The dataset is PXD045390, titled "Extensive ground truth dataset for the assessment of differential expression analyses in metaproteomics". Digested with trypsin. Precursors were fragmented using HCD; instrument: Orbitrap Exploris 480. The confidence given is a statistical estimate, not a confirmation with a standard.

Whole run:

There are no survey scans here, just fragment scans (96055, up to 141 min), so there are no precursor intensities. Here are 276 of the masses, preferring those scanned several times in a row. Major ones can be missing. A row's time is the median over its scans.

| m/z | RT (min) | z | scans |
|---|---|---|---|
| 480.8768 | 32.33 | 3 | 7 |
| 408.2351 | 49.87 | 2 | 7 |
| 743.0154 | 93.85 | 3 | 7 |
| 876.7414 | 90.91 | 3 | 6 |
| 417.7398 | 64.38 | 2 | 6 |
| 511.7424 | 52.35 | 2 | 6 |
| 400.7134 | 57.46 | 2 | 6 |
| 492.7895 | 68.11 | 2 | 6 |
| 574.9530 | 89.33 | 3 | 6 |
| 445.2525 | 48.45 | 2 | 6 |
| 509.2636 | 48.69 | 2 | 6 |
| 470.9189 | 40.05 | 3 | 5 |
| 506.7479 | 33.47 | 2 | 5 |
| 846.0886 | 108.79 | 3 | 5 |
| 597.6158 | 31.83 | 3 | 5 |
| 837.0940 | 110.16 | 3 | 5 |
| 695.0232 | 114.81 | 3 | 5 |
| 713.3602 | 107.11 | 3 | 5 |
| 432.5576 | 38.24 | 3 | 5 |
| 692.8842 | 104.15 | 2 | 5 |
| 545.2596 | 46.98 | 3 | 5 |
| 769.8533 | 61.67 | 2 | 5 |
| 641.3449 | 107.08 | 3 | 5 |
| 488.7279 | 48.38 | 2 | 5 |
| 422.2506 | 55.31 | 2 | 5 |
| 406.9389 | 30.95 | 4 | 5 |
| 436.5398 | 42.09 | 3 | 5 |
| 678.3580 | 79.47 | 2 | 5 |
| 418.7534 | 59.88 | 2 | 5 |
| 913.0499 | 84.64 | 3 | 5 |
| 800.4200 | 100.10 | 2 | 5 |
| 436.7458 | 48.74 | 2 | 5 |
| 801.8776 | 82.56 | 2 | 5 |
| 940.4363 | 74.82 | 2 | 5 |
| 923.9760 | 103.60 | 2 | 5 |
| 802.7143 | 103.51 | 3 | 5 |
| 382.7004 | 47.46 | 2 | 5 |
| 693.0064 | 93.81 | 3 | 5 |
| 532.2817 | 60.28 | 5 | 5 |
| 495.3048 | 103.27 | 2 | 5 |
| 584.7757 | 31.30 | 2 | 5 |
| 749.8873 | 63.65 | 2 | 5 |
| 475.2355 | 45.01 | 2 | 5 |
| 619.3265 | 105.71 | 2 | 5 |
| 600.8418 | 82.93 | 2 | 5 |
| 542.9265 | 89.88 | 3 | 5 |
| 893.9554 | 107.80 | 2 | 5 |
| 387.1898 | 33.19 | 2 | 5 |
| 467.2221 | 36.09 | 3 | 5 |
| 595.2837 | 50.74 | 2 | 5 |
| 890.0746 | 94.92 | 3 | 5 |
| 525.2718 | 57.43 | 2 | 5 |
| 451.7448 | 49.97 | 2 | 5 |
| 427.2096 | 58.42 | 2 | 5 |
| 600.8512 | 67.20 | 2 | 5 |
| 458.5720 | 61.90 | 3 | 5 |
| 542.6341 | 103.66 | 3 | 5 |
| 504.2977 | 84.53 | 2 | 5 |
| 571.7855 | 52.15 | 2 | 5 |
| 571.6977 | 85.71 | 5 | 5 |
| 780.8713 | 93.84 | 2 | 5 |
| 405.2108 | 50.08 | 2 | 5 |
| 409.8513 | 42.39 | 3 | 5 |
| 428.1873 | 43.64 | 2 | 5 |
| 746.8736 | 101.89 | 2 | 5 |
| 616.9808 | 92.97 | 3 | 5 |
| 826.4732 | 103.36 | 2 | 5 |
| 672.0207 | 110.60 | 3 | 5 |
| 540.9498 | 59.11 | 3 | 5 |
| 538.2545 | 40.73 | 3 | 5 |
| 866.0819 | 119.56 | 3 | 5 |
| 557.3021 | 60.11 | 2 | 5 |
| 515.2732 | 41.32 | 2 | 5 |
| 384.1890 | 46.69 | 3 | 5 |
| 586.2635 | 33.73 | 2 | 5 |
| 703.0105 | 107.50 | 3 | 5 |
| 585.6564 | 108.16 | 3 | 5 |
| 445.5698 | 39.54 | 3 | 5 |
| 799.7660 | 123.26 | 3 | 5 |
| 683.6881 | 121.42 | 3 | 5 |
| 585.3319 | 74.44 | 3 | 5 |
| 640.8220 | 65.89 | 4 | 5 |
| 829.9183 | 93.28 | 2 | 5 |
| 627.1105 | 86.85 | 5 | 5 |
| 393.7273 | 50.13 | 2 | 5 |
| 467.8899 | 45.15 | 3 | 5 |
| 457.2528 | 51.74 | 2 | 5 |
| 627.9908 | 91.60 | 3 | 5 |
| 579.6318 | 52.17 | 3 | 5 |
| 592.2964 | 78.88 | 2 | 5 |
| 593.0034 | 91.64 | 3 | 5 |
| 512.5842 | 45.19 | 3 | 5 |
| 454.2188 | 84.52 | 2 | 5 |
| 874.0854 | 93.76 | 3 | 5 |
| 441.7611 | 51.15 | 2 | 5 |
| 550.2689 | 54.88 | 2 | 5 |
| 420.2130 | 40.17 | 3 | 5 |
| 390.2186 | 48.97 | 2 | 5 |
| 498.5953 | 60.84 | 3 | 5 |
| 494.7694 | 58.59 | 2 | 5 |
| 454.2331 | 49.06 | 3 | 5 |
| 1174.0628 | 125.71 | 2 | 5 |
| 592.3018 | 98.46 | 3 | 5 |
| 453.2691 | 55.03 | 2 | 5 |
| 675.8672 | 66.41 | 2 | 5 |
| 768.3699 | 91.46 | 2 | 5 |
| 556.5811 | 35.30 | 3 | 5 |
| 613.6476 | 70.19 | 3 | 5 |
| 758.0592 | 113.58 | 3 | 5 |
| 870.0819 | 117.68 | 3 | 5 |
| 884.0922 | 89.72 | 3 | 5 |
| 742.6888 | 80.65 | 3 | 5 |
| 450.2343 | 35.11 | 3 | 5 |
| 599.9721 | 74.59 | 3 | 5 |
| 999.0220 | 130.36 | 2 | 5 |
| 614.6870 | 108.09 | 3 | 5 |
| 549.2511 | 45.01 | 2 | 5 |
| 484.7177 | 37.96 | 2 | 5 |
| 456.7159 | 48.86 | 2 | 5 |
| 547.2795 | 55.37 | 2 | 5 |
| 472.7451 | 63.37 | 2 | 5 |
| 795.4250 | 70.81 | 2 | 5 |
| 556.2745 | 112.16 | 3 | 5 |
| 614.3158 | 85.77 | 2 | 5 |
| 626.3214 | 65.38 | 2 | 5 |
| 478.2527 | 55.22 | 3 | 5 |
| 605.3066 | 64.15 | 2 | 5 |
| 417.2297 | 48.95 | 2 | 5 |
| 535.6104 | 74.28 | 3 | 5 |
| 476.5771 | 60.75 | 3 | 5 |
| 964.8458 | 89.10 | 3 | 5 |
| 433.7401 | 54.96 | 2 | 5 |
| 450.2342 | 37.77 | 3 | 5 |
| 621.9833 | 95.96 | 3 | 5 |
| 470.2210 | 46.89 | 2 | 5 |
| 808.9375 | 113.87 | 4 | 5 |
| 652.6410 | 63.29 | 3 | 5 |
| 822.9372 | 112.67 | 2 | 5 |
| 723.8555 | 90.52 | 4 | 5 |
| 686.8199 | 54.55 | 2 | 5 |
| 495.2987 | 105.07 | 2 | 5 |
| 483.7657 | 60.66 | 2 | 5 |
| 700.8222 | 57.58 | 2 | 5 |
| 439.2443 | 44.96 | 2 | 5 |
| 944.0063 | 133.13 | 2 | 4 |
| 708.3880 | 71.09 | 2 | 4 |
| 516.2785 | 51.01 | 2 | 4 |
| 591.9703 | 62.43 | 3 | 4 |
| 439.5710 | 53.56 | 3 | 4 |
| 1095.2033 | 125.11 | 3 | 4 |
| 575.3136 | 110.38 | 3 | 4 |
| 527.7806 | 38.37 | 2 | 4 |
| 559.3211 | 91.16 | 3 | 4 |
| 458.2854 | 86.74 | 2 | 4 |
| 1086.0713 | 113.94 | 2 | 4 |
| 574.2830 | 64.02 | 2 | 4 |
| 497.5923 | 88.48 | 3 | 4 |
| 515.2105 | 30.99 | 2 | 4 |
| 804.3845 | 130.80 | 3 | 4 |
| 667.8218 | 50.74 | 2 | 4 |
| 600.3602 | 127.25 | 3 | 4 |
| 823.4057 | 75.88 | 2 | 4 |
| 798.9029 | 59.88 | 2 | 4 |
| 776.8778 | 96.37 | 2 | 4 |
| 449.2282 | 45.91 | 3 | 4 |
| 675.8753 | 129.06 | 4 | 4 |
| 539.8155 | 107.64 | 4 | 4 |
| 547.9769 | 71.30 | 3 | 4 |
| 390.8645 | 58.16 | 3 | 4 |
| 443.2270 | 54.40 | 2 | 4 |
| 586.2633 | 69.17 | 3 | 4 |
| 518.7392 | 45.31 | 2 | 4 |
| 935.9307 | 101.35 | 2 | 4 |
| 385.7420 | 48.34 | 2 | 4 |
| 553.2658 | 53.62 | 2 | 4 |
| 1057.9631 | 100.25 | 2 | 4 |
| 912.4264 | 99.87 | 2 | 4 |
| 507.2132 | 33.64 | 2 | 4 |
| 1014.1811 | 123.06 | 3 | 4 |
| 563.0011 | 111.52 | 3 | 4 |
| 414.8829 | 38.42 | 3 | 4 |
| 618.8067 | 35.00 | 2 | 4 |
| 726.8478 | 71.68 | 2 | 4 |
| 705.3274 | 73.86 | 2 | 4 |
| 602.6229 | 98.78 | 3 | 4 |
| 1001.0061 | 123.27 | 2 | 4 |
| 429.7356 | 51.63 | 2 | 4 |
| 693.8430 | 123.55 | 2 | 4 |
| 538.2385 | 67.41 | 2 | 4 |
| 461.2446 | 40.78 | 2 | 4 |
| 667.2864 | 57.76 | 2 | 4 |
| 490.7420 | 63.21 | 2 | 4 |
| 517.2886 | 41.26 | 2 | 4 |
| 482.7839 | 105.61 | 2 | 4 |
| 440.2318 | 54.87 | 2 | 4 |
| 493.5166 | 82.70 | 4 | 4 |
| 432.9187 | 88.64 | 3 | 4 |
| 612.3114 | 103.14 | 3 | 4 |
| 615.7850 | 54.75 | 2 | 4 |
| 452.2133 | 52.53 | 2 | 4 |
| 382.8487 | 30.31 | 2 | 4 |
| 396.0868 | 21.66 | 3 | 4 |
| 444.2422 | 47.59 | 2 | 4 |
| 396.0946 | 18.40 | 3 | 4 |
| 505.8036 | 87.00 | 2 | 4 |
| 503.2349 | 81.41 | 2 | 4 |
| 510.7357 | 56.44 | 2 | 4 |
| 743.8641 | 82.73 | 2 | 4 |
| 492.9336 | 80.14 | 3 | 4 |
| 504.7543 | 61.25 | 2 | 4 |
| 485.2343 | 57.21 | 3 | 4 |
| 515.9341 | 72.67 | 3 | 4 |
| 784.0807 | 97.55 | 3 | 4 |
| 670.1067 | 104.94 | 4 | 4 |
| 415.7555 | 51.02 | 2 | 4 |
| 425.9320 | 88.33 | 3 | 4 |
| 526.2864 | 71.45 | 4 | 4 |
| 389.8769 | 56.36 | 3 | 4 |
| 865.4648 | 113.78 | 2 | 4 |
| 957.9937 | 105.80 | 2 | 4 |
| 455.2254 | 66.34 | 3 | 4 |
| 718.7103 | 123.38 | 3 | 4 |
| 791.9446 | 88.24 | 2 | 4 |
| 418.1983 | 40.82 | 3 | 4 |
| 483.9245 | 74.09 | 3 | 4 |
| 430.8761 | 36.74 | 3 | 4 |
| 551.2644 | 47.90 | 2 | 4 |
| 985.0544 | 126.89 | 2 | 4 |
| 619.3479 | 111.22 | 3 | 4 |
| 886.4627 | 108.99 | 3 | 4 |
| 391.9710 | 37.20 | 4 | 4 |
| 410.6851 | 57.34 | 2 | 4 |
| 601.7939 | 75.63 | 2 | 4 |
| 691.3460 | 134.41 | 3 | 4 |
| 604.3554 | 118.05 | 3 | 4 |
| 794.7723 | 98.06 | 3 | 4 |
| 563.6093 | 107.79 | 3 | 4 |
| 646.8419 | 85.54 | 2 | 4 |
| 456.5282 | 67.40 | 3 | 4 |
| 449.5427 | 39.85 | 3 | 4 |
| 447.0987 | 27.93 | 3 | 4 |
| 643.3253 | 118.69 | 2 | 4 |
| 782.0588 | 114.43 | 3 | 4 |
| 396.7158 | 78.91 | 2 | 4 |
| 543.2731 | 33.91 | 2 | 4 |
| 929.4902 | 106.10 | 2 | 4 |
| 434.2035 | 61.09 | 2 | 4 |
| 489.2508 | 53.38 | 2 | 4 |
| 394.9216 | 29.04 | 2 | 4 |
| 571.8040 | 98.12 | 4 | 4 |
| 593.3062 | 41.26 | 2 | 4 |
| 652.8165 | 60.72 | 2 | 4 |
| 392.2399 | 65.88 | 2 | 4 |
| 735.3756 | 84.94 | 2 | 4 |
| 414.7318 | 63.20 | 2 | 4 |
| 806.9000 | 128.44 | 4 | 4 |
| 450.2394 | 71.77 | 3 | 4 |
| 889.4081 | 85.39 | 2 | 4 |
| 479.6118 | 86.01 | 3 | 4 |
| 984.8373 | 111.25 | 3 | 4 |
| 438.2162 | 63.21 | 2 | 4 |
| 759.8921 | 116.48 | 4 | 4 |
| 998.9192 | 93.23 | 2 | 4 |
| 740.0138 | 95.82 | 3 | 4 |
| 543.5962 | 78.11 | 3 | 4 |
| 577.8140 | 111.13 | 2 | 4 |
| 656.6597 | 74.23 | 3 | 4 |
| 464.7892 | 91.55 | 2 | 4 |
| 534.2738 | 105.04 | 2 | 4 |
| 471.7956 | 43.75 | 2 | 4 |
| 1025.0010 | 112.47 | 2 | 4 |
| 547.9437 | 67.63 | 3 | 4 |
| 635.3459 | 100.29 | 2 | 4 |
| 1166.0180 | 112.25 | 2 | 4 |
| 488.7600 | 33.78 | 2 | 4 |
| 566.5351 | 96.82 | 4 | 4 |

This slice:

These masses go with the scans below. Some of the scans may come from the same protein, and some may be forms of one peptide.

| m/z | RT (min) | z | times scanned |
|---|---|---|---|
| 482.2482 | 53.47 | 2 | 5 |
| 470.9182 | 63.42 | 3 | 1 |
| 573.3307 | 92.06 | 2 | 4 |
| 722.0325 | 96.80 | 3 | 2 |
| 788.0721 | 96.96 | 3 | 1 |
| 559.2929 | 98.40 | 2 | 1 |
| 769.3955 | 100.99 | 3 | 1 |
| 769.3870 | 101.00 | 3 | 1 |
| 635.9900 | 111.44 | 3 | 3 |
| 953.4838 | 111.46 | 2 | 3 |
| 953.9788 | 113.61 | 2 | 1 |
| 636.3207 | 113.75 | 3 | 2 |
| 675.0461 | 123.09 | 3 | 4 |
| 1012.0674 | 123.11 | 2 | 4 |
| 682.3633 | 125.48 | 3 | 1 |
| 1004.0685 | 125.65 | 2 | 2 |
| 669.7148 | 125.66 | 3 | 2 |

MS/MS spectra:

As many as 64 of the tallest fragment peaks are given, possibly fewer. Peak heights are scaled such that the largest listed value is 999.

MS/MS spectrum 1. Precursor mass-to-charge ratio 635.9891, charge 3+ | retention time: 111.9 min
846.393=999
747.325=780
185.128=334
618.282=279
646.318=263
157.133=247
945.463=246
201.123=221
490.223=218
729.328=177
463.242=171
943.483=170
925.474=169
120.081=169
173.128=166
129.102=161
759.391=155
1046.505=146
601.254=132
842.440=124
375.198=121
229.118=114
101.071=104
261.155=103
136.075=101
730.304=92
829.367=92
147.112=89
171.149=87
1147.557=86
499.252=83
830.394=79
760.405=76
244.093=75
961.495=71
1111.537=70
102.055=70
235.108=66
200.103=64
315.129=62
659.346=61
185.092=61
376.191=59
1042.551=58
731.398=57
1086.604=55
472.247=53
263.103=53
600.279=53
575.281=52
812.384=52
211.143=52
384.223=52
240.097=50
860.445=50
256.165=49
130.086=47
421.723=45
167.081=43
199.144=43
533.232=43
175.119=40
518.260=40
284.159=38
Annotated peaks: y1 (147.112) | y2 (261.155) | y3 (375.198) | y4 (490.223) | y5 (618.282) | y6 (747.325) | y7 (846.393) | y8 (945.463) | y9 (1046.505) | y10 (1147.557) | b2 (185.128) | b3 (256.165) | b4 (384.223) | b5 (499.252) | b6 (646.318) | b8 (860.445) | b9 (961.495) | y1-18 (129.102) | y1-17 (130.086) | y5-17 (601.254) | y6-17 (730.304) | y7-17 (829.367) | b8-18 (842.440) | b9-18 (943.483) | b10-18 (1042.551) | a2 (157.133) | VV-28 internal (171.149) | TV-28 internal (173.128) | VV internal (199.144) | AQ internal (200.103) | TV internal (201.123) | VE internal (229.118) | DF-28 internal (235.108) | QD internal (244.093) | DF internal (263.103) | AQD internal (315.129) | imm(Q) (101.071) | imm(E) (102.055) | imm(F) (120.081)
Proposed peptide: LAAQDFLTTVVEQDNNK (confident)
Protein: Mannitol 2-dehydrogenase (mtlK, Q1MBI0, Rhizobium johnstonii)

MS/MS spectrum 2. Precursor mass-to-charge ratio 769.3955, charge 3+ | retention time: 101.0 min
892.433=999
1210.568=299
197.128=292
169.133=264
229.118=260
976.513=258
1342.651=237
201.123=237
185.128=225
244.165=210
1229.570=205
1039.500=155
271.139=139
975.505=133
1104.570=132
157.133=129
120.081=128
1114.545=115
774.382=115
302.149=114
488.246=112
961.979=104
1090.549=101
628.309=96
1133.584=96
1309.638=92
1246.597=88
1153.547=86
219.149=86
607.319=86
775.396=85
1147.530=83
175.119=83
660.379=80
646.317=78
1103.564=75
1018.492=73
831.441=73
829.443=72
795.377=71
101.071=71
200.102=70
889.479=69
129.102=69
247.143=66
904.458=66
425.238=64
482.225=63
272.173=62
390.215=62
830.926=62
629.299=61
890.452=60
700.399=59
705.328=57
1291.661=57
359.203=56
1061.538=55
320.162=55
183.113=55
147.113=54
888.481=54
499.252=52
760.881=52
Relative to scan 1, this peptide measures about 400.22 Da heavier. The peaks in common include that scan's b2, b5 and b6. Moved by the same mass: that scan's y5 to 1018.492 (y9 here), y6 to 1147.530 (y10 here), y7 to 1246.597 (y11 here).
Annotated peaks: y1 (175.119) | y6 (660.379) | y7 (775.396) | y9 (1018.492) | y10 (1147.530) | y11 (1246.597) | y14(2+) (774.382) | y15(2+) (830.926) | y16(2+) (904.458) | y17(2+) (961.979) | y19(2+) (1061.538) | b2 (185.128) | b5 (499.252) | b6 (646.317) | y11-17 (1229.570) | b5-17 (482.225) | b6-18 (628.309) | b6-17 (629.299) | a2 (157.133) | AAQ internal (271.139) | imm(Q) (101.071) | imm(F) (120.081)
Proposed peptide: LAAQDFLTTVVEQDN[+0.9840]NKTAAR (fairly confident)
Protein: Mannitol 2-dehydrogenase (mtlK, Q1MBI0, Rhizobium johnstonii)

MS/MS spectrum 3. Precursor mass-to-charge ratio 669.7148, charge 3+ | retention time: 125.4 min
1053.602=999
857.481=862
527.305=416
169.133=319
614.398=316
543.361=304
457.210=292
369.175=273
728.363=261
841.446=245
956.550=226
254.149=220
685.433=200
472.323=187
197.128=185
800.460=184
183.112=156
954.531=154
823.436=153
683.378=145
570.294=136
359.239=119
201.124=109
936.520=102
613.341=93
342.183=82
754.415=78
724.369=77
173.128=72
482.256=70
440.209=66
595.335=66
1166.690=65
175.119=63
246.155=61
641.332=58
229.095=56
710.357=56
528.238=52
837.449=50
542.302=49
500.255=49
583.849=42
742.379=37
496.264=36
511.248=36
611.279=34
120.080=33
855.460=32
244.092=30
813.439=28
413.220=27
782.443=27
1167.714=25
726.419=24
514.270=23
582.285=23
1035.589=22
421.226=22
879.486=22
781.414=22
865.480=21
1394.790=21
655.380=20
Annotated peaks: y1 (175.119) | y2 (246.155) | y3 (359.239) | y4 (472.323) | y5 (543.361) | y6 (614.398) | y7 (685.433) | y8 (800.460) | y9 (857.481) | y10 (956.550) | y11 (1053.602) | y11(2+) (527.305) | y12 (1166.690) | y12(2+) (583.849) | y14 (1394.790) | b2 (201.124) | b5 (500.255) | b6 (613.341) | b7 (728.363) | b8 (841.446) | b9 (954.531) | y8-18 (782.443) | y11-18 (1035.589) | b2-18 (183.112) | b3-18 (254.149) | b7-18 (710.357) | b8-18 (823.436) | b9-18 (936.520) | a2 (173.128) | PV-28 internal (169.133) | PV internal (197.128) | GDA internal (244.092) | PMI internal (342.183) | PVGD internal (369.175) | APMI internal (413.220) | PMID internal (457.210) | PVGDAA internal (511.248) | PMIDI internal (570.294) | PMIDIL internal (683.378)
Proposed peptide: VTAPMIDILPVGDAAAIIAR (confident)
Protein: Mannitol 2-dehydrogenase (mtlK, Q1MBI0, Rhizobium johnstonii)

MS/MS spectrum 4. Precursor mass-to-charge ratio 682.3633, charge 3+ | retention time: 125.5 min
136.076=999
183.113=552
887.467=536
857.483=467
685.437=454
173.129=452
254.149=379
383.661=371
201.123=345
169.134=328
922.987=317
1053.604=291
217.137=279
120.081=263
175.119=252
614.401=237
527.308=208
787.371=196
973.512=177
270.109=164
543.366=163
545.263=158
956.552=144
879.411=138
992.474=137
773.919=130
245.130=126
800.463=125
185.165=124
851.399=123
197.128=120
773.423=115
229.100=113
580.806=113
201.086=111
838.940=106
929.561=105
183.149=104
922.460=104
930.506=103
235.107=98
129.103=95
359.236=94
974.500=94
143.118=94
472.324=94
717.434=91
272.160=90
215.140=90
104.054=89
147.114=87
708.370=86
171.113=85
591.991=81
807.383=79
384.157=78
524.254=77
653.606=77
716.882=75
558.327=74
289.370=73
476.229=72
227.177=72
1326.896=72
Against scan 3, this peptide measures about 37.95 Da heavier. Shared peaks include scan 3's y5, y6, y7, y8, y9, y10, y11 and y11(2+). Shifted by that mass: scan 3's b9 to 992.474.
Annotated peaks: y1 (175.119) | y3 (359.236) | y4 (472.324) | y5 (543.366) | y6 (614.401) | y7 (685.437) | y8 (800.463) | y9 (857.483) | y10 (956.552) | y11 (1053.604) | y11(2+) (527.308) | y14(2+) (716.882) | y15(2+) (773.423) | y16(2+) (838.940) | y17(2+) (887.467) | y18(2+) (922.987) | y19(2+) (973.512) | b2 (201.123) | b3 (272.160) | b9 (992.474) | y14-17(2+) (708.370) | b2-18 (183.113) | b3-18 (254.149) | a2 (173.129) | PV-28 internal (169.134) | PV internal (197.128) | MI-28 internal (217.137) | IL internal (227.177) | PM internal (229.100) | MI internal (245.130) | imm(M) (104.054) | y15(2+) M+1 (773.919)
Proposed peptide: VTAPMIDILPVGDAAAIIAR + a calcium ion in place of two protons (+37.947 Da) (site open) (fairly confident)
Protein: Mannitol 2-dehydrogenase (mtlK, Q1MBI0, Rhizobium johnstonii)

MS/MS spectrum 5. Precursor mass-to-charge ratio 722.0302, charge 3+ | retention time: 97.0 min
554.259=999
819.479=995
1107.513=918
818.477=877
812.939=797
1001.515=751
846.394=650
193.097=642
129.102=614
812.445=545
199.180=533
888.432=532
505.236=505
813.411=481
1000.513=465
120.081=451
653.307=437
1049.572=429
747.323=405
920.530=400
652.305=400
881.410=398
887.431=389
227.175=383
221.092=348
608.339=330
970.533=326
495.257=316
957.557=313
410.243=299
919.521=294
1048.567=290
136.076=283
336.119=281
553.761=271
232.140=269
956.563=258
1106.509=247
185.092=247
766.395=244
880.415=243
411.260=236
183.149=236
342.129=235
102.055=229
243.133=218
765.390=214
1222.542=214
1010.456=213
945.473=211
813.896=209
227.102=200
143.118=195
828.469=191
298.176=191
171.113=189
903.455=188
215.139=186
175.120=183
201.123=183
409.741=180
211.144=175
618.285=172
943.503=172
Annotated peaks: y5 (618.285) | y6 (747.323) | y7 (846.394) | y8 (945.473) | b8 (903.455) | y1-18 (129.102) | y16-17(2+) (888.432) | a1 (102.055) | imm(F) (120.081)
Proposed peptide: EKLAAQDFLTTVVEQDNNK via the M+1 peak (leaning); EKLAAQ[+0.9840]DFLTTVVEQDNNK (doubtful)
Protein: Mannitol 2-dehydrogenase (mtlK, Q1MBI0, Rhizobium johnstonii), if the peptide is right

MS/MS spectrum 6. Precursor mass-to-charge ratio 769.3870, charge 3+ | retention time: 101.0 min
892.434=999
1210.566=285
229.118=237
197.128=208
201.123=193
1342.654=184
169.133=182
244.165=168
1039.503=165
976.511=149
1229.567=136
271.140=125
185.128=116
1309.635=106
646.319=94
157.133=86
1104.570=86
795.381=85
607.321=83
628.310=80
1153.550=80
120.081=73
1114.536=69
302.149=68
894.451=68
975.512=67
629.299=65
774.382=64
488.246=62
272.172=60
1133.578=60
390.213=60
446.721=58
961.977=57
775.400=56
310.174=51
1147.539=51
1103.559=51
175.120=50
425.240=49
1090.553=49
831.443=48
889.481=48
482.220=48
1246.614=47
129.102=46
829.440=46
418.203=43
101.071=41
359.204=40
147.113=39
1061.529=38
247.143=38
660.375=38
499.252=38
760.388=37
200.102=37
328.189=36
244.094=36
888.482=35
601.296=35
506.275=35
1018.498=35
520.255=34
Same precursor as scan 2 and at about the same time. The peaks in common include that scan's y6, y7, y9, y10, y11, y14(2+), y17(2+) and y19(2+).
Annotated peaks: y1 (175.120) | y6 (660.375) | y7 (775.400) | y9 (1018.498) | y10 (1147.539) | y11 (1246.614) | y14(2+) (774.382) | y17(2+) (961.977) | y19(2+) (1061.529) | b2 (185.128) | b5 (499.252) | b6 (646.319) | y11-17 (1229.567) | b5-17 (482.220) | b6-18 (628.310) | b6-17 (629.299) | a2 (157.133) | imm(Q) (101.071) | imm(F) (120.081)
Proposed peptide: LAAQDFLTTVVEQDN[+0.9840]NKTAAR (leaning); LAAQDFLTTVVEQDNN[+0.9840]KTAAR (doubtful)
Protein: Mannitol 2-dehydrogenase (mtlK, Q1MBI0, Rhizobium johnstonii)

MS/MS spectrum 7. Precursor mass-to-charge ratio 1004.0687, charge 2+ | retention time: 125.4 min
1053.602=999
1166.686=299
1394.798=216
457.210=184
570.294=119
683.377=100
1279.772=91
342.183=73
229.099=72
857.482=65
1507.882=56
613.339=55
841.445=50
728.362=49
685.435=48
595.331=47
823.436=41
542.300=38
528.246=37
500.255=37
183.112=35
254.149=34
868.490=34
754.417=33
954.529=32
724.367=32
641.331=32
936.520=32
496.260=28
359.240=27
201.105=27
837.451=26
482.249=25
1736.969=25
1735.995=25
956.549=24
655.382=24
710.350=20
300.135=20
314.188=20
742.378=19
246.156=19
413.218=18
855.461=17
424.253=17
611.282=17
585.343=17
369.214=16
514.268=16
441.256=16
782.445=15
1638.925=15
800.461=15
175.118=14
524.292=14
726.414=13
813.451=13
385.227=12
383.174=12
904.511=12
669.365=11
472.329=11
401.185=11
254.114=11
The same neutral mass as scan 3, in a different charge state and at about the same time. Recurring here: scan 3's y3, y7, y8, y9, y10, y11, y12 and y14.
Annotated peaks: y1 (175.118) | y2 (246.156) | y3 (359.240) | y7 (685.435) | y8 (800.461) | y9 (857.482) | y10 (956.549) | y11 (1053.602) | y12 (1166.686) | y13 (1279.772) | y14 (1394.798) | y15 (1507.882) | y16 (1638.925) | y17(2+) (868.490) | b4 (369.214) | b5 (500.255) | b6 (613.339) | b7 (728.362) | b8 (841.445) | b9 (954.529) | y8-18 (782.445) | b2-18 (183.112) | b3-18 (254.149) | b6-18 (595.331) | b7-18 (710.350) | b8-18 (823.436) | b9-18 (936.520) | a6 (585.343) | a8 (813.451) | PM-28 internal (201.105) | PM internal (229.099) | APM internal (300.135) | PMI internal (342.183) | TAPM internal (401.185) | APMI internal (413.218) | PMID internal (457.210) | PMIDI internal (570.294) | PMIDIL internal (683.377)
Proposed peptide: VTAPMIDILPVGDAAAIIAR (confident)
Protein: Mannitol 2-dehydrogenase (mtlK, Q1MBI0, Rhizobium johnstonii)

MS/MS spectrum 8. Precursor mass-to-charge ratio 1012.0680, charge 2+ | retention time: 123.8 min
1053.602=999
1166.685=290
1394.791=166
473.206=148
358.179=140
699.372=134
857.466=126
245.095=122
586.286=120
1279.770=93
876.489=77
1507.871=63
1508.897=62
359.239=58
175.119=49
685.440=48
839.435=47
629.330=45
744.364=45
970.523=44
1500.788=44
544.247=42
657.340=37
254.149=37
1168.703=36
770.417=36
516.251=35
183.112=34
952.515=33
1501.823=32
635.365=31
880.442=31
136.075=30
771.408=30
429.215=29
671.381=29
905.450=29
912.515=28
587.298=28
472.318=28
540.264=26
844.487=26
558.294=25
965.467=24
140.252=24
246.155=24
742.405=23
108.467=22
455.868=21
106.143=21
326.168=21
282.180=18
Compared with scan 7, the neutral mass is about 16.00 Da heavier. The peaks in common include that scan's y2, y3, y7, y11, y12, y13, y14 and y15. Moved by the same mass, divided by the ion's charge: scan 7's b5 to 516.251, b6 to 629.330, b7 to 744.364, b9 to 970.523, y17(2+) to 876.489.
Annotated peaks: y1 (175.119) | y2 (246.155) | y3 (359.239) | y4 (472.318) | y7 (685.440) | y11 (1053.602) | y12 (1166.685) | y13 (1279.770) | y14 (1394.791) | y15 (1507.871) | y17(2+) (876.489) | b5 (516.251) | b6 (629.330) | b7 (744.364) | b9 (970.523) | y17-64(2+) (844.487) | b2-18 (183.112) | b3-18 (254.149) | b8-18 (839.435) | b9-18 (952.515) | PM[+15.9949] internal (245.095) | PM[+15.9949]I internal (358.179) | APM[+15.9949]I internal (429.215) | PM[+15.9949]ID internal (473.206) | PM[+15.9949]IDI internal (586.286) | PM[+15.9949]IDIL internal (699.372)
Proposed peptide: VTAPM[+15.9949]IDILPVGDAAAIIAR (confident)
Protein: Mannitol 2-dehydrogenase (mtlK, Q1MBI0, Rhizobium johnstonii)

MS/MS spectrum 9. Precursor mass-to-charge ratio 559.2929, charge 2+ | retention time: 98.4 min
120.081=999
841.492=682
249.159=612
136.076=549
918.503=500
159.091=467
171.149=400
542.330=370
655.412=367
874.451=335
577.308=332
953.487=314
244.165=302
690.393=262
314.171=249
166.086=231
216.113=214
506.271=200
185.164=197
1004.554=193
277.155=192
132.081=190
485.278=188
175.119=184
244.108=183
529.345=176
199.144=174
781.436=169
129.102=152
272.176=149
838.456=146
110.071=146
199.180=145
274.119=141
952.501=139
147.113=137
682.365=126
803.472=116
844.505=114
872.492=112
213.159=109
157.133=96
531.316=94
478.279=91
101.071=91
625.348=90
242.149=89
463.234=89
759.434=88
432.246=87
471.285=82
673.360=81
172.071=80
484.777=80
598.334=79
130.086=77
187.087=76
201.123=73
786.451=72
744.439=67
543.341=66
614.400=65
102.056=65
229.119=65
Annotated peaks: y1 (166.086) | b3 (242.149) | b5 (478.279) | b6 (625.348) | b7 (682.365) | b8 (781.436) | b9 (838.456) | b10 (952.501) | a2 (101.071) | imm(H) (110.071) | imm(F) (120.081)
Proposed peptide: AGIVHFGVGNF (fairly confident)
Protein: Mannitol 2-dehydrogenase (mtlK, Q1MBI0, Rhizobium johnstonii)

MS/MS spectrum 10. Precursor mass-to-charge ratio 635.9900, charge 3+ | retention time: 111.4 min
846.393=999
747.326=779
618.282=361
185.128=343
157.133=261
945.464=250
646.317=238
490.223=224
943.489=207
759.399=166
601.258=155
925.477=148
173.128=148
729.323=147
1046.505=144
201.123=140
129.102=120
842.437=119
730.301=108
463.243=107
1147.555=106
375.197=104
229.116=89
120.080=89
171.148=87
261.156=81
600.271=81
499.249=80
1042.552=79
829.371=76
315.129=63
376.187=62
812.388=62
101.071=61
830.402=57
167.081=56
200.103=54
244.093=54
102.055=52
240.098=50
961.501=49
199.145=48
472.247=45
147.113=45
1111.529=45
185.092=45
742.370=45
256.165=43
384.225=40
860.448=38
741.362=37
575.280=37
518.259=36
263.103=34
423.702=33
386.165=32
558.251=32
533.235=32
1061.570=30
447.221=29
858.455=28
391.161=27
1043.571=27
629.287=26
Same precursor as scan 1 and at about the same time. The peaks in common include that scan's y3, y4, y5, y6, y7, y8, y9 and y10.
Annotated peaks: y1 (147.113) | y2 (261.156) | y3 (375.197) | y4 (490.223) | y5 (618.282) | y6 (747.326) | y7 (846.393) | y7(2+) (423.702) | y8 (945.464) | y9 (1046.505) | y10 (1147.555) | b2 (185.128) | b3 (256.165) | b4 (384.225) | b5 (499.249) | b6 (646.317) | b7 (759.399) | b8 (860.448) | b9 (961.501) | y1-18 (129.102) | y5-18 (600.271) | y5-17 (601.258) | y6-18 (729.323) | y6-17 (730.301) | y7-17 (829.371) | b6-17 (629.287) | b7-17 (742.370) | b8-18 (842.437) | b9-18 (943.489) | b10-18 (1042.552) | a2 (157.133) | VV-28 internal (171.148) | TV-28 internal (173.128) | VV internal (199.145) | AQ internal (200.103) | TV internal (201.123) | VE internal (229.116) | QD internal (244.093) | DF internal (263.103) | AQD internal (315.129) | DFL internal (376.187) | AAQD internal (386.165) | QDF internal (391.161) | imm(Q) (101.071) | imm(E) (102.055) | imm(F) (120.080)
Proposed peptide: LAAQDFLTTVVEQDNNK (confident)
Protein: Mannitol 2-dehydrogenase (mtlK, Q1MBI0, Rhizobium johnstonii)

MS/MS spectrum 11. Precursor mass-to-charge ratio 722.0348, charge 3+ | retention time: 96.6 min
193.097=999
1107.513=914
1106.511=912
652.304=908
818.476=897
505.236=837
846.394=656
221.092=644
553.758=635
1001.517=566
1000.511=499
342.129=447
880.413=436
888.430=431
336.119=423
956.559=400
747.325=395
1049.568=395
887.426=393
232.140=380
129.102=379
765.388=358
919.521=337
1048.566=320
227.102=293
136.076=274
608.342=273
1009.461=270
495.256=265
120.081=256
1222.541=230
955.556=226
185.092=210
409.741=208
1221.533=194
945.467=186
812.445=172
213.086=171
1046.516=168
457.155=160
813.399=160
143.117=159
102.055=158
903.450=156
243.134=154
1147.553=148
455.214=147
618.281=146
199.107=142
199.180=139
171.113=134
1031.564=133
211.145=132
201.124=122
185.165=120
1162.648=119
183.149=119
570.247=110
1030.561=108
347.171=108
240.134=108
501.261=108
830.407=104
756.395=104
Annotated peaks: y5 (618.281) | y6 (747.325) | y7 (846.394) | y8 (945.467) | y9 (1046.516) | y10 (1147.553) | b7 (756.395) | b8 (903.450) | y1-18 (129.102) | y16-17(2+) (888.430) | b2-18 (240.134) | a1 (102.055) | imm(F) (120.081)
Proposed peptide: EKLAAQDFLTTVVEQDNNK via the M+1 peak (fairly confident)
Protein: Mannitol 2-dehydrogenase (mtlK, Q1MBI0, Rhizobium johnstonii)

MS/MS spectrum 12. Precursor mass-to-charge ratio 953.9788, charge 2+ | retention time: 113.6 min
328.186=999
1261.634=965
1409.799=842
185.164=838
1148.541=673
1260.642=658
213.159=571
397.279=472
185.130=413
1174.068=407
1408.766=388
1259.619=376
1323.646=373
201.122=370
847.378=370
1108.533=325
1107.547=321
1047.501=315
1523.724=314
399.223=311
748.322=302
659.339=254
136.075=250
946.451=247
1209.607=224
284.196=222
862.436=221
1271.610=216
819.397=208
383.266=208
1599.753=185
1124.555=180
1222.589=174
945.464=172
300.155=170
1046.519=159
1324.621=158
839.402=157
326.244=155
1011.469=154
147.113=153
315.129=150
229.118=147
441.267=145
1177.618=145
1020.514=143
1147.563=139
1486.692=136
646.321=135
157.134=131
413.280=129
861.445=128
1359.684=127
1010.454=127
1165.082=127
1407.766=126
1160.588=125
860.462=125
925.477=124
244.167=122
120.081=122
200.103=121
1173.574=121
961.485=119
Against scan 10, the neutral mass is about 0.99 Da heavier. Recurring here: scan 10's b2, b6, b8, b9 and y1. Moved by the same mass: scan 10's y6 to 748.322, y7 to 847.378, y8 to 946.451, y9 to 1047.501, y10 to 1148.541.
Annotated peaks: y1 (147.113) | y6 (748.322) | y7 (847.378) | y8 (946.451) | y9 (1047.501) | y10 (1148.541) | y11 (1261.634) | y13 (1523.724) | b2 (185.130) | b6 (646.321) | b8 (860.462) | b9 (961.485) | a2 (157.134) | precursor-17(2+) (945.464) | AQD internal (315.129) | VVE internal (328.186) | imm(F) (120.081)
Proposed peptide: LAAQDFLTTVVEQDNN[+0.9840]K (leaning); LAAQDFLTTVVEQDN[+0.9840]NK (doubtful)
Protein: Mannitol 2-dehydrogenase (mtlK, Q1MBI0, Rhizobium johnstonii)

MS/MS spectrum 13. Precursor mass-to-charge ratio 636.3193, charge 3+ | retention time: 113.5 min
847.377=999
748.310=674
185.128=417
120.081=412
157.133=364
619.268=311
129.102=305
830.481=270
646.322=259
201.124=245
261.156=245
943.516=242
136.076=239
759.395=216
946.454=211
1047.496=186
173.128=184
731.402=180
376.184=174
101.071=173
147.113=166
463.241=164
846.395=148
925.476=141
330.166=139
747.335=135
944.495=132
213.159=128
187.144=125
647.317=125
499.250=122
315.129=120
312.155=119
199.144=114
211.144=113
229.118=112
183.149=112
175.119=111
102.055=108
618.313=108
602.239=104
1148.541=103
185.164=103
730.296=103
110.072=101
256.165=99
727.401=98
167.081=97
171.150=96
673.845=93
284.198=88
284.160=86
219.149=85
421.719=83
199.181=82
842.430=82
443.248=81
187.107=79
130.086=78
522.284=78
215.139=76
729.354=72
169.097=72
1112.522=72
Against scan 10, this peptide measures about 0.99 Da heavier. The peaks in common include that scan's b2, b3, b5, b6, b7, y1 and y2. Shifted by that mass: scan 10's y3 to 376.184, y5 to 619.268, y6 to 748.310, y7 to 847.377, y8 to 946.454.
Annotated peaks: y1 (147.113) | y2 (261.156) | y3 (376.184) | y5 (619.268) | y6 (748.310) | y7 (847.377) | y8 (946.454) | y9 (1047.496) | y10 (1148.541) | b2 (185.128) | b3 (256.165) | b5 (499.250) | b6 (646.322) | b7 (759.395) | y1-18 (129.102) | y1-17 (130.086) | y5-17 (602.239) | y6-18 (730.296) | a2 (157.133) | VV-28 internal (171.150) | TV-28 internal (173.128) | LT-28 internal (187.144) | VV internal (199.144) | TV internal (201.124) | LT internal (215.139) | VE internal (229.118) | AQD internal (315.129) | imm(Q) (101.071) | imm(E) (102.055) | imm(F) (120.081)
Proposed peptide: LAAQDFLTTVVEQDN[+0.9840]NK (fairly confident); LAAQDFLTTVVEQDNN[+0.9840]K (doubtful)
Protein: Mannitol 2-dehydrogenase (mtlK, Q1MBI0, Rhizobium johnstonii)

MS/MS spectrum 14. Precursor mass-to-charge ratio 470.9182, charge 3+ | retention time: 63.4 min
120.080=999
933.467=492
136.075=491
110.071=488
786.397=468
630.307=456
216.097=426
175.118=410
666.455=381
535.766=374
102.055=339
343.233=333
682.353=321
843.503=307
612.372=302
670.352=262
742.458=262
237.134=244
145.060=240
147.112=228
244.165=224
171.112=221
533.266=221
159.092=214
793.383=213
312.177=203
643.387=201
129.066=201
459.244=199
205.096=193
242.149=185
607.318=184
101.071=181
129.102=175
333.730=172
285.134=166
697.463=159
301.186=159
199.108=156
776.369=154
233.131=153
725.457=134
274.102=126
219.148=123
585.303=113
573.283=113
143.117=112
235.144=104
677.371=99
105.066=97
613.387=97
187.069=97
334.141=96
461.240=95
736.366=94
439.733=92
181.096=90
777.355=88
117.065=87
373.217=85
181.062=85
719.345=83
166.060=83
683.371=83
Annotated peaks: y1 (175.118) | y2 (312.177) | y3 (459.244) | y4 (573.283) | y5 (630.307) | y7 (786.397) | y8 (933.467) | y9(2+) (535.766) | y10(2+) (585.303) | y12(2+) (670.352) | b2 (129.066) | b3 (242.149) | a2 (101.071) | imm(H) (110.071) | imm(F) (120.080)
Proposed peptide: AGIVHFGVGNFHR (confident)
Protein: Mannitol 2-dehydrogenase (mtlK, Q1MBI0, Rhizobium johnstonii)

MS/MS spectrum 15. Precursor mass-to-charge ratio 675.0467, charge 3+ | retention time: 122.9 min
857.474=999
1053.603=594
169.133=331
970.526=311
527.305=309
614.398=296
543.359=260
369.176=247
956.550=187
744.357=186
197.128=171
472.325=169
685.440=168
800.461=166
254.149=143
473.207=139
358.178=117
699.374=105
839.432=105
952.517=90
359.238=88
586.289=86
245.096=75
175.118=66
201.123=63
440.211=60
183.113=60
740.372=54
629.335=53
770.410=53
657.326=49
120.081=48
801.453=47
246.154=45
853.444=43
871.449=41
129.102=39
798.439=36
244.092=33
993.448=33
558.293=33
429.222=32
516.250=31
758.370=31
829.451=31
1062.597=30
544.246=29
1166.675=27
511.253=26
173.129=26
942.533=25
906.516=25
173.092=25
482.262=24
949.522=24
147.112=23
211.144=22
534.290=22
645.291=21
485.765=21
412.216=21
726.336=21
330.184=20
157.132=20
Same neutral mass as scan 8, at another charge. Recurring here: that scan's b9, y1, y2, y3, y4, y7, y11 and y12.
Annotated peaks: y1 (175.118) | y2 (246.154) | y3 (359.238) | y4 (472.325) | y5 (543.359) | y6 (614.398) | y7 (685.440) | y8 (800.461) | y9 (857.474) | y10 (956.550) | y11 (1053.603) | y11(2+) (527.305) | y12 (1166.675) | b2 (201.123) | b5 (516.250) | b6 (629.335) | b7 (744.357) | b9 (970.526) | b2-18 (183.113) | b3-18 (254.149) | b8-18 (839.432) | b9-18 (952.517) | a2 (173.129) | a9 (942.533) | PV-28 internal (169.133) | TA internal (173.092) | PV internal (197.128) | LP internal (211.144) | GDA internal (244.092) | PM[+15.9949] internal (245.096) | PM[+15.9949]I internal (358.178) | PVGD internal (369.176) | PVGDA internal (440.211) | PM[+15.9949]ID internal (473.207) | PVGDAA internal (511.253) | PM[+15.9949]IDI internal (586.289) | PM[+15.9949]IDIL internal (699.374)
Proposed peptide: VTAPM[+15.9949]IDILPVGDAAAIIAR (confident)
Protein: Mannitol 2-dehydrogenase (mtlK, Q1MBI0, Rhizobium johnstonii)

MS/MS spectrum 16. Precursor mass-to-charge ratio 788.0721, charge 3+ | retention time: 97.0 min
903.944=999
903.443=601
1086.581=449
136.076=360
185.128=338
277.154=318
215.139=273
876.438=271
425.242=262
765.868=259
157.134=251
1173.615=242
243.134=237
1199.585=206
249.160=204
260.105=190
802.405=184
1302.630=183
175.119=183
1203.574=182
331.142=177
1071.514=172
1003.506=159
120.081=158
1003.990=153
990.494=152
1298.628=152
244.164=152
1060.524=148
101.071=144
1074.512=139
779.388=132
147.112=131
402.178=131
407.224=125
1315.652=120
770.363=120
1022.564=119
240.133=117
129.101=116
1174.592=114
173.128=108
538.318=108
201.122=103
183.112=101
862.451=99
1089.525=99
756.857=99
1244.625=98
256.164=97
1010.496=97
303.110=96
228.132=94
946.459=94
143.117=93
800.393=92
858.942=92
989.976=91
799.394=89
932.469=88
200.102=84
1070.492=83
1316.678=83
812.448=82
Against scan 2, this peptide measures about 56.03 Da heavier. Shared peaks include scan 2's b2 and y1. Moved by the same mass, divided by the ion's charge: scan 2's y9 to 1074.512, y10 to 1203.574, y11 to 1302.630, y14(2+) to 802.405, y15(2+) to 858.942.
Annotated peaks: y1 (175.119) | y8 (946.459) | y9 (1074.512) | y10 (1203.574) | y11 (1302.630) | y14(2+) (802.405) | y15(2+) (858.942) | y16(2+) (932.469) | y17(2+) (989.976) | y19(2+) (1089.525) | b2 (185.128) | b3 (256.164) | y7-18(2+) (407.224) | a2 (157.134) | imm(Q) (101.071) | imm(F) (120.081)
Proposed peptide: LAAQDFLTTVVEQDNNK[+57.0215]TAAR (leaning)
Protein: Mannitol 2-dehydrogenase (mtlK, Q1MBI0, Rhizobium johnstonii), if the peptide is right

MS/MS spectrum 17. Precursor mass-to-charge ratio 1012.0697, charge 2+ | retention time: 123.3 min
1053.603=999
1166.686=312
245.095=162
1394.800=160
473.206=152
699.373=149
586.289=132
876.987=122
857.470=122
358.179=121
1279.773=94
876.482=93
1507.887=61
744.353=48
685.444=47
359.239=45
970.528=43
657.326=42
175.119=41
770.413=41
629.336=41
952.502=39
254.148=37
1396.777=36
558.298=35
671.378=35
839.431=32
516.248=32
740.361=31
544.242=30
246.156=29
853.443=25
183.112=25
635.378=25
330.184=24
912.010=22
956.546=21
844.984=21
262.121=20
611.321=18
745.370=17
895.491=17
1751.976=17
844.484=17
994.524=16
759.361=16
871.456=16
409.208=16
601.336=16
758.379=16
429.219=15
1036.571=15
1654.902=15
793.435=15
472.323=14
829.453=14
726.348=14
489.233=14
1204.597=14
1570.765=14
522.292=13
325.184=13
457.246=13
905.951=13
Same precursor as scan 8 and at about the same time. The peaks in common include that scan's y4, y7, y11, y12, y13, y14, y15 and y17(2+).
Annotated peaks: y1 (175.119) | y2 (246.156) | y3 (359.239) | y4 (472.323) | y7 (685.444) | y10 (956.546) | y11 (1053.603) | y12 (1166.686) | y13 (1279.773) | y14 (1394.800) | y15 (1507.887) | y16 (1654.902) | y17 (1751.976) | y17(2+) (876.482) | y18(2+) (912.010) | b5 (516.248) | b6 (629.336) | b7 (744.353) | b9 (970.528) | y11-17 (1036.571) | b2-18 (183.112) | b3-18 (254.148) | b6-18 (611.321) | b7-18 (726.348) | b8-18 (839.431) | a6 (601.336) | PM[+15.9949] internal (245.095) | PM[+15.9949]I internal (358.179) | APM[+15.9949]I internal (429.219) | PM[+15.9949]ID internal (473.206) | PM[+15.9949]IDI internal (586.289) | PM[+15.9949]IDIL internal (699.373) | y17(2+) M+1 (876.987)
Proposed peptide: VTAPM[+15.9949]IDILPVGDAAAIIAR (confident)
Protein: Mannitol 2-dehydrogenase (mtlK, Q1MBI0, Rhizobium johnstonii)

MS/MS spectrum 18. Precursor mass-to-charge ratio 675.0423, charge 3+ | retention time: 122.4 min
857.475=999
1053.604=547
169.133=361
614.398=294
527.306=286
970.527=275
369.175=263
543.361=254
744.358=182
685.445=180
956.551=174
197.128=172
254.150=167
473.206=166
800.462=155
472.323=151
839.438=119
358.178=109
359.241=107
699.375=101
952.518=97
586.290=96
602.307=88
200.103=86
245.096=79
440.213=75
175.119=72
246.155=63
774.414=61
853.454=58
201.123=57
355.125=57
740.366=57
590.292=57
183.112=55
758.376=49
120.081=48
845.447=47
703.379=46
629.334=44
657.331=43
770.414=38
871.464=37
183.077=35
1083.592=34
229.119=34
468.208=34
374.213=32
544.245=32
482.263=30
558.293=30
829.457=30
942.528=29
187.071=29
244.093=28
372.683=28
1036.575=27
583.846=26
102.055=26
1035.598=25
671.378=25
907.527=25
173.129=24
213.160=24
The same precursor as scan 15 and at about the same time. Shared peaks include that scan's y4, y5, y6, y8, y9, y10, y11 and y11(2+).
Annotated peaks: y1 (175.119) | y2 (246.155) | y3 (359.241) | y4 (472.323) | y5 (543.361) | y6 (614.398) | y8 (800.462) | y9 (857.475) | y10 (956.551) | y11 (1053.604) | y11(2+) (527.306) | y12(2+) (583.846) | b2 (201.123) | b6 (629.334) | b7 (744.358) | b9 (970.527) | y11-18 (1035.598) | y11-17 (1036.575) | b2-18 (183.112) | b3-18 (254.150) | b8-18 (839.438) | b9-18 (952.518) | a2 (173.129) | a9 (942.528) | PV-28 internal (169.133) | DA internal (187.071) | PV internal (197.128) | ID internal (229.119) | GDA internal (244.093) | PM[+15.9949] internal (245.096) | PM[+15.9949]I internal (358.178) | PVGD internal (369.175) | PVGDA internal (440.213) | PM[+15.9949]ID internal (473.206) | PM[+15.9949]IDI internal (586.290) | PM[+15.9949]IDIL internal (699.375)
Proposed peptide: VTAPM[+15.9949]IDILPVGDAAAIIAR (fairly confident)
Protein: Mannitol 2-dehydrogenase (mtlK, Q1MBI0, Rhizobium johnstonii)

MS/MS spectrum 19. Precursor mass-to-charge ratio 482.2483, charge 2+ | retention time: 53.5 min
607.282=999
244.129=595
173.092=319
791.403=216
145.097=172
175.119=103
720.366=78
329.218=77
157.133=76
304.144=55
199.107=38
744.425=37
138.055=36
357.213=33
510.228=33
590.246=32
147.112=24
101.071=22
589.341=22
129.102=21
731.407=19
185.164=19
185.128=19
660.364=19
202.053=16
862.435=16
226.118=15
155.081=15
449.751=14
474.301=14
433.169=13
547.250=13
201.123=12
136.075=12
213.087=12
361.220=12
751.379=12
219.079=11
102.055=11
Annotated peaks: y1 (175.119) | y4 (510.228) | y5 (607.282) | y5(2+) (304.144) | y6 (720.366) | y7 (791.403) | y8 (862.435) | b2 (173.092) | b3 (244.129) | b4 (357.213) | b2-18 (155.081) | b3-18 (226.118) | a2 (145.097) | a4 (329.218) | AI-28 internal (157.133) | AI internal (185.128) | PGYD internal (433.169) | imm(Y) (136.075)
Proposed peptide: TAAIPGYDR (confident)
Protein: Mannitol 2-dehydrogenase (mtlK, Q1MBI0, Rhizobium johnstonii)

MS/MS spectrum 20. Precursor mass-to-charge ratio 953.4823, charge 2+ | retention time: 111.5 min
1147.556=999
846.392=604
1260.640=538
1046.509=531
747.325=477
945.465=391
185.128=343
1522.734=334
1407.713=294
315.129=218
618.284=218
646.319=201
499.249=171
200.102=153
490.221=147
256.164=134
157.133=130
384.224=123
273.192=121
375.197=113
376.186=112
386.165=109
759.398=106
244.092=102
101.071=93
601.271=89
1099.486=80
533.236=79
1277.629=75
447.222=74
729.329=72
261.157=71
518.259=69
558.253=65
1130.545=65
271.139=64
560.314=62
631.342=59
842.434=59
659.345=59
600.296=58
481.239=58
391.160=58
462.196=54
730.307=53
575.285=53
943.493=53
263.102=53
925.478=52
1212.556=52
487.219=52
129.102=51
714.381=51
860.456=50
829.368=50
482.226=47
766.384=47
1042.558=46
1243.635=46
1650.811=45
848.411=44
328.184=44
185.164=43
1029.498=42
The same neutral mass as scan 10, at another charge and at about the same time. The peaks in common include that scan's y3, y4, y5, y6, y7, y8, y9 and y10.
Annotated peaks: y2 (261.157) | y3 (375.197) | y4 (490.221) | y5 (618.284) | y6 (747.325) | y7 (846.392) | y8 (945.465) | y9 (1046.509) | y10 (1147.556) | y11 (1260.640) | y12 (1407.713) | y13 (1522.734) | b2 (185.128) | b3 (256.164) | b4 (384.224) | b5 (499.249) | b6 (646.319) | b7 (759.398) | b8 (860.456) | y1-18 (129.102) | y6-17 (730.307) | y7-17 (829.368) | b5-18 (481.239) | b5-17 (482.226) | b8-18 (842.434) | b9-18 (943.493) | b10-18 (1042.558) | a2 (157.133) | AQ internal (200.102) | QD internal (244.092) | DF internal (263.102) | AAQ internal (271.139) | AQD internal (315.129) | VVE internal (328.184) | DFL internal (376.186) | AAQD internal (386.165) | QDF internal (391.160) | AQDF internal (462.196) | imm(Q) (101.071)
Proposed peptide: LAAQDFLTTVVEQDNNK (confident)
Protein: Mannitol 2-dehydrogenase (mtlK, Q1MBI0, Rhizobium johnstonii)

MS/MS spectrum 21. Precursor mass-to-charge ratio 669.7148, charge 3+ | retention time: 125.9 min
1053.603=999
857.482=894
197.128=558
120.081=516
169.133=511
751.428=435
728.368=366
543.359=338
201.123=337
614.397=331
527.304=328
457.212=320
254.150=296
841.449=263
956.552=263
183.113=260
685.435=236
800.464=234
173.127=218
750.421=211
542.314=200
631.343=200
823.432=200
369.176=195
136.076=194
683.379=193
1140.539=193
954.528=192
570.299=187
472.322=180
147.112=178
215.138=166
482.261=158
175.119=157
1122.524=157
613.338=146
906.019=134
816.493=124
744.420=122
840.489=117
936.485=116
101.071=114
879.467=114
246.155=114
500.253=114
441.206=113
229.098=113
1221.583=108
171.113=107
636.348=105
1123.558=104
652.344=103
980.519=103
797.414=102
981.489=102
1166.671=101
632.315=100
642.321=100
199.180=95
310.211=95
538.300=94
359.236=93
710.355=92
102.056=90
The same precursor as scan 3 and at about the same time. Recurring here: that scan's y5, y6, y7, y8, y9, y10, y11 and y11(2+).
Annotated peaks: y1 (175.119) | y2 (246.155) | y3 (359.236) | y4 (472.322) | y5 (543.359) | y6 (614.397) | y7 (685.435) | y8 (800.464) | y9 (857.482) | y10 (956.552) | y11 (1053.603) | y11(2+) (527.304) | b2 (201.123) | b5 (500.253) | b6 (613.338) | b7 (728.368) | b8 (841.449) | b9 (954.528) | b2-18 (183.113) | b3-18 (254.150) | b7-18 (710.355) | b8-18 (823.432) | a2 (173.127) | PV-28 internal (169.133) | PV internal (197.128) | PM internal (229.098) | LPV internal (310.211) | PVGD internal (369.176) | PMID internal (457.212) | PMIDIL internal (683.379)
Proposed peptide: VTAPMIDILPVGDAAAIIAR (confident)
Protein: Mannitol 2-dehydrogenase (mtlK, Q1MBI0, Rhizobium johnstonii)

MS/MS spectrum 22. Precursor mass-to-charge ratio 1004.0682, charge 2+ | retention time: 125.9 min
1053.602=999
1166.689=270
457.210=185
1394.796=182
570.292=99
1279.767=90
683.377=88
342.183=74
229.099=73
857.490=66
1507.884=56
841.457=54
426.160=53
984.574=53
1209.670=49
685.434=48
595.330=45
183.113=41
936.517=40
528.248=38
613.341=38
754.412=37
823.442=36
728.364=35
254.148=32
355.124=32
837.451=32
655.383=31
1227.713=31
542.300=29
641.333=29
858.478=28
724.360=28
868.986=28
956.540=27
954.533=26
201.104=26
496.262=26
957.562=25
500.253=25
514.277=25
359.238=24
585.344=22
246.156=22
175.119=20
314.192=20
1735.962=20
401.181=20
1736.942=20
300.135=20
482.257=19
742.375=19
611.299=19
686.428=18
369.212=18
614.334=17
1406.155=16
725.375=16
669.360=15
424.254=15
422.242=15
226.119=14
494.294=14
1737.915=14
Same neutral mass as scan 3, in a different charge state and at about the same time. Recurring here: that scan's y2, y3, y7, y9, y10, y11, y12 and y14.
Annotated peaks: y1 (175.119) | y2 (246.156) | y3 (359.238) | y7 (685.434) | y9 (857.490) | y10 (956.540) | y11 (1053.602) | y12 (1166.689) | y13 (1279.767) | y14 (1394.796) | y15 (1507.884) | y17 (1735.962) | b4 (369.212) | b5 (500.253) | b6 (613.341) | b7 (728.364) | b8 (841.457) | b9 (954.533) | b2-18 (183.113) | b3-18 (254.148) | b6-18 (595.330) | b8-18 (823.442) | b9-18 (936.517) | a6 (585.344) | PM-28 internal (201.104) | PM internal (229.099) | APM internal (300.135) | PMI internal (342.183) | PMID internal (457.210) | PMIDI internal (570.292) | PMIDIL internal (683.377)
Proposed peptide: VTAPMIDILPVGDAAAIIAR (confident)
Protein: Mannitol 2-dehydrogenase (mtlK, Q1MBI0, Rhizobium johnstonii)

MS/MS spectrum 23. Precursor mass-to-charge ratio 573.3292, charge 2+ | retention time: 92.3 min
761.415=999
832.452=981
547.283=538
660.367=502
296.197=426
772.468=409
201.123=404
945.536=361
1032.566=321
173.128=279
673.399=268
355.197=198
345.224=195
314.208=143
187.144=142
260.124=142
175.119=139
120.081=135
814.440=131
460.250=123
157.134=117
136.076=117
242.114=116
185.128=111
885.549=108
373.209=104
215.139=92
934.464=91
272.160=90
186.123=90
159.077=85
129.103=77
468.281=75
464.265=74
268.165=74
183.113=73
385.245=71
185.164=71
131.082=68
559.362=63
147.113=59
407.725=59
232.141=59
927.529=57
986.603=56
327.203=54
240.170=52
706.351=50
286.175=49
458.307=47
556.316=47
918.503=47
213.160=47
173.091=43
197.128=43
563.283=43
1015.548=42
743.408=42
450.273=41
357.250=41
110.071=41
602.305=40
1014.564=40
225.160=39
Annotated peaks: y1 (175.119) | y3 (345.224) | y4 (460.250) | y5 (547.283) | y6 (660.367) | y7 (761.415) | y8 (832.452) | y9 (945.536) | y10 (1032.566) | b2 (201.123) | b3 (314.208) | b4 (385.245) | y7-18 (743.408) | y8-18 (814.440) | y8-18(2+) (407.725) | y9-18 (927.529) | y9-18(2+) (464.265) | y10-18 (1014.564) | y10-17 (1015.548) | b2-18 (183.113) | b3-18 (296.197) | b5-18 (468.281) | a2 (173.128) | a4 (357.250) | LA-28 internal (157.134) | AT internal (173.091) | LA internal (185.128) | TL-28 internal (187.144) | TL-18 internal (197.128) | TL internal (215.139) | LAT-18 internal (268.165) | SLA internal (272.160) | LAT internal (286.175) | SLAT internal (373.209)
Proposed peptide: LSLATLSDVAR (confident)
Protein: Mannitol 2-dehydrogenase (mtlK, Q1MBI0, Rhizobium johnstonii)

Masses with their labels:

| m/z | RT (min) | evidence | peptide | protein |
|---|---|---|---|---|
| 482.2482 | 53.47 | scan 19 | TAAIPGYDR | mtlK |
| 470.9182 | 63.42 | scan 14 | AGIVHFGVGNFHR | mtlK |
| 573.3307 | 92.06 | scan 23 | LSLATLSDVAR | mtlK |
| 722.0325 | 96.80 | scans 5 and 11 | EKLAAQDFLTTVVEQDNNK via the M+1 peak | mtlK |
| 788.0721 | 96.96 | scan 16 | LAAQDFLTTVVEQDNNK[+57.0215]TAAR (uncertain) | mtlK, if the peptide is right |
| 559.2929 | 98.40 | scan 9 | AGIVHFGVGNF | mtlK |
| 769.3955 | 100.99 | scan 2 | LAAQDFLTTVVEQDN[+0.9840]NKTAAR | mtlK |
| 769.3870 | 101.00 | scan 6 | LAAQDFLTTVVEQDN[+0.9840]NKTAAR (site uncertain) | mtlK |
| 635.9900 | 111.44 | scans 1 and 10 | LAAQDFLTTVVEQDNNK | mtlK |
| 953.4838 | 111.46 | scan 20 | LAAQDFLTTVVEQDNNK | mtlK |
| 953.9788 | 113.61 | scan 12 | LAAQDFLTTVVEQDNN[+0.9840]K (site uncertain) | mtlK |
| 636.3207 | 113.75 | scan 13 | LAAQDFLTTVVEQDN[+0.9840]NK (site uncertain) | mtlK |
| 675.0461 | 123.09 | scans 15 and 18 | VTAPM[+15.9949]IDILPVGDAAAIIAR | mtlK |
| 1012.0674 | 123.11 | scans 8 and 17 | VTAPM[+15.9949]IDILPVGDAAAIIAR | mtlK |
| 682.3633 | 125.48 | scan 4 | VTAPMIDILPVGDAAAIIAR and a calcium ion in place of two protons (+37.947 Da), position not fixed by the fragments | mtlK |
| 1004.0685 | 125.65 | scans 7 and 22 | VTAPMIDILPVGDAAAIIAR | mtlK |
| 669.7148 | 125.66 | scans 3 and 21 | VTAPMIDILPVGDAAAIIAR | mtlK |

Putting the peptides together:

- Scans 1, 2, 3, 4, 6, 7, 8, 9, 10, 11, 12, 13, 14, 15, 17, 18, 19, 20, 21, 22 and 23: 8 peptides of Mannitol 2-dehydrogenase (mtlK, Q1MBI0, Rhizobium johnstonii). These scans cover residues 5-24, 29-41 and 76-118 of its 493 residues. Scans 5 and 16 may belong here too.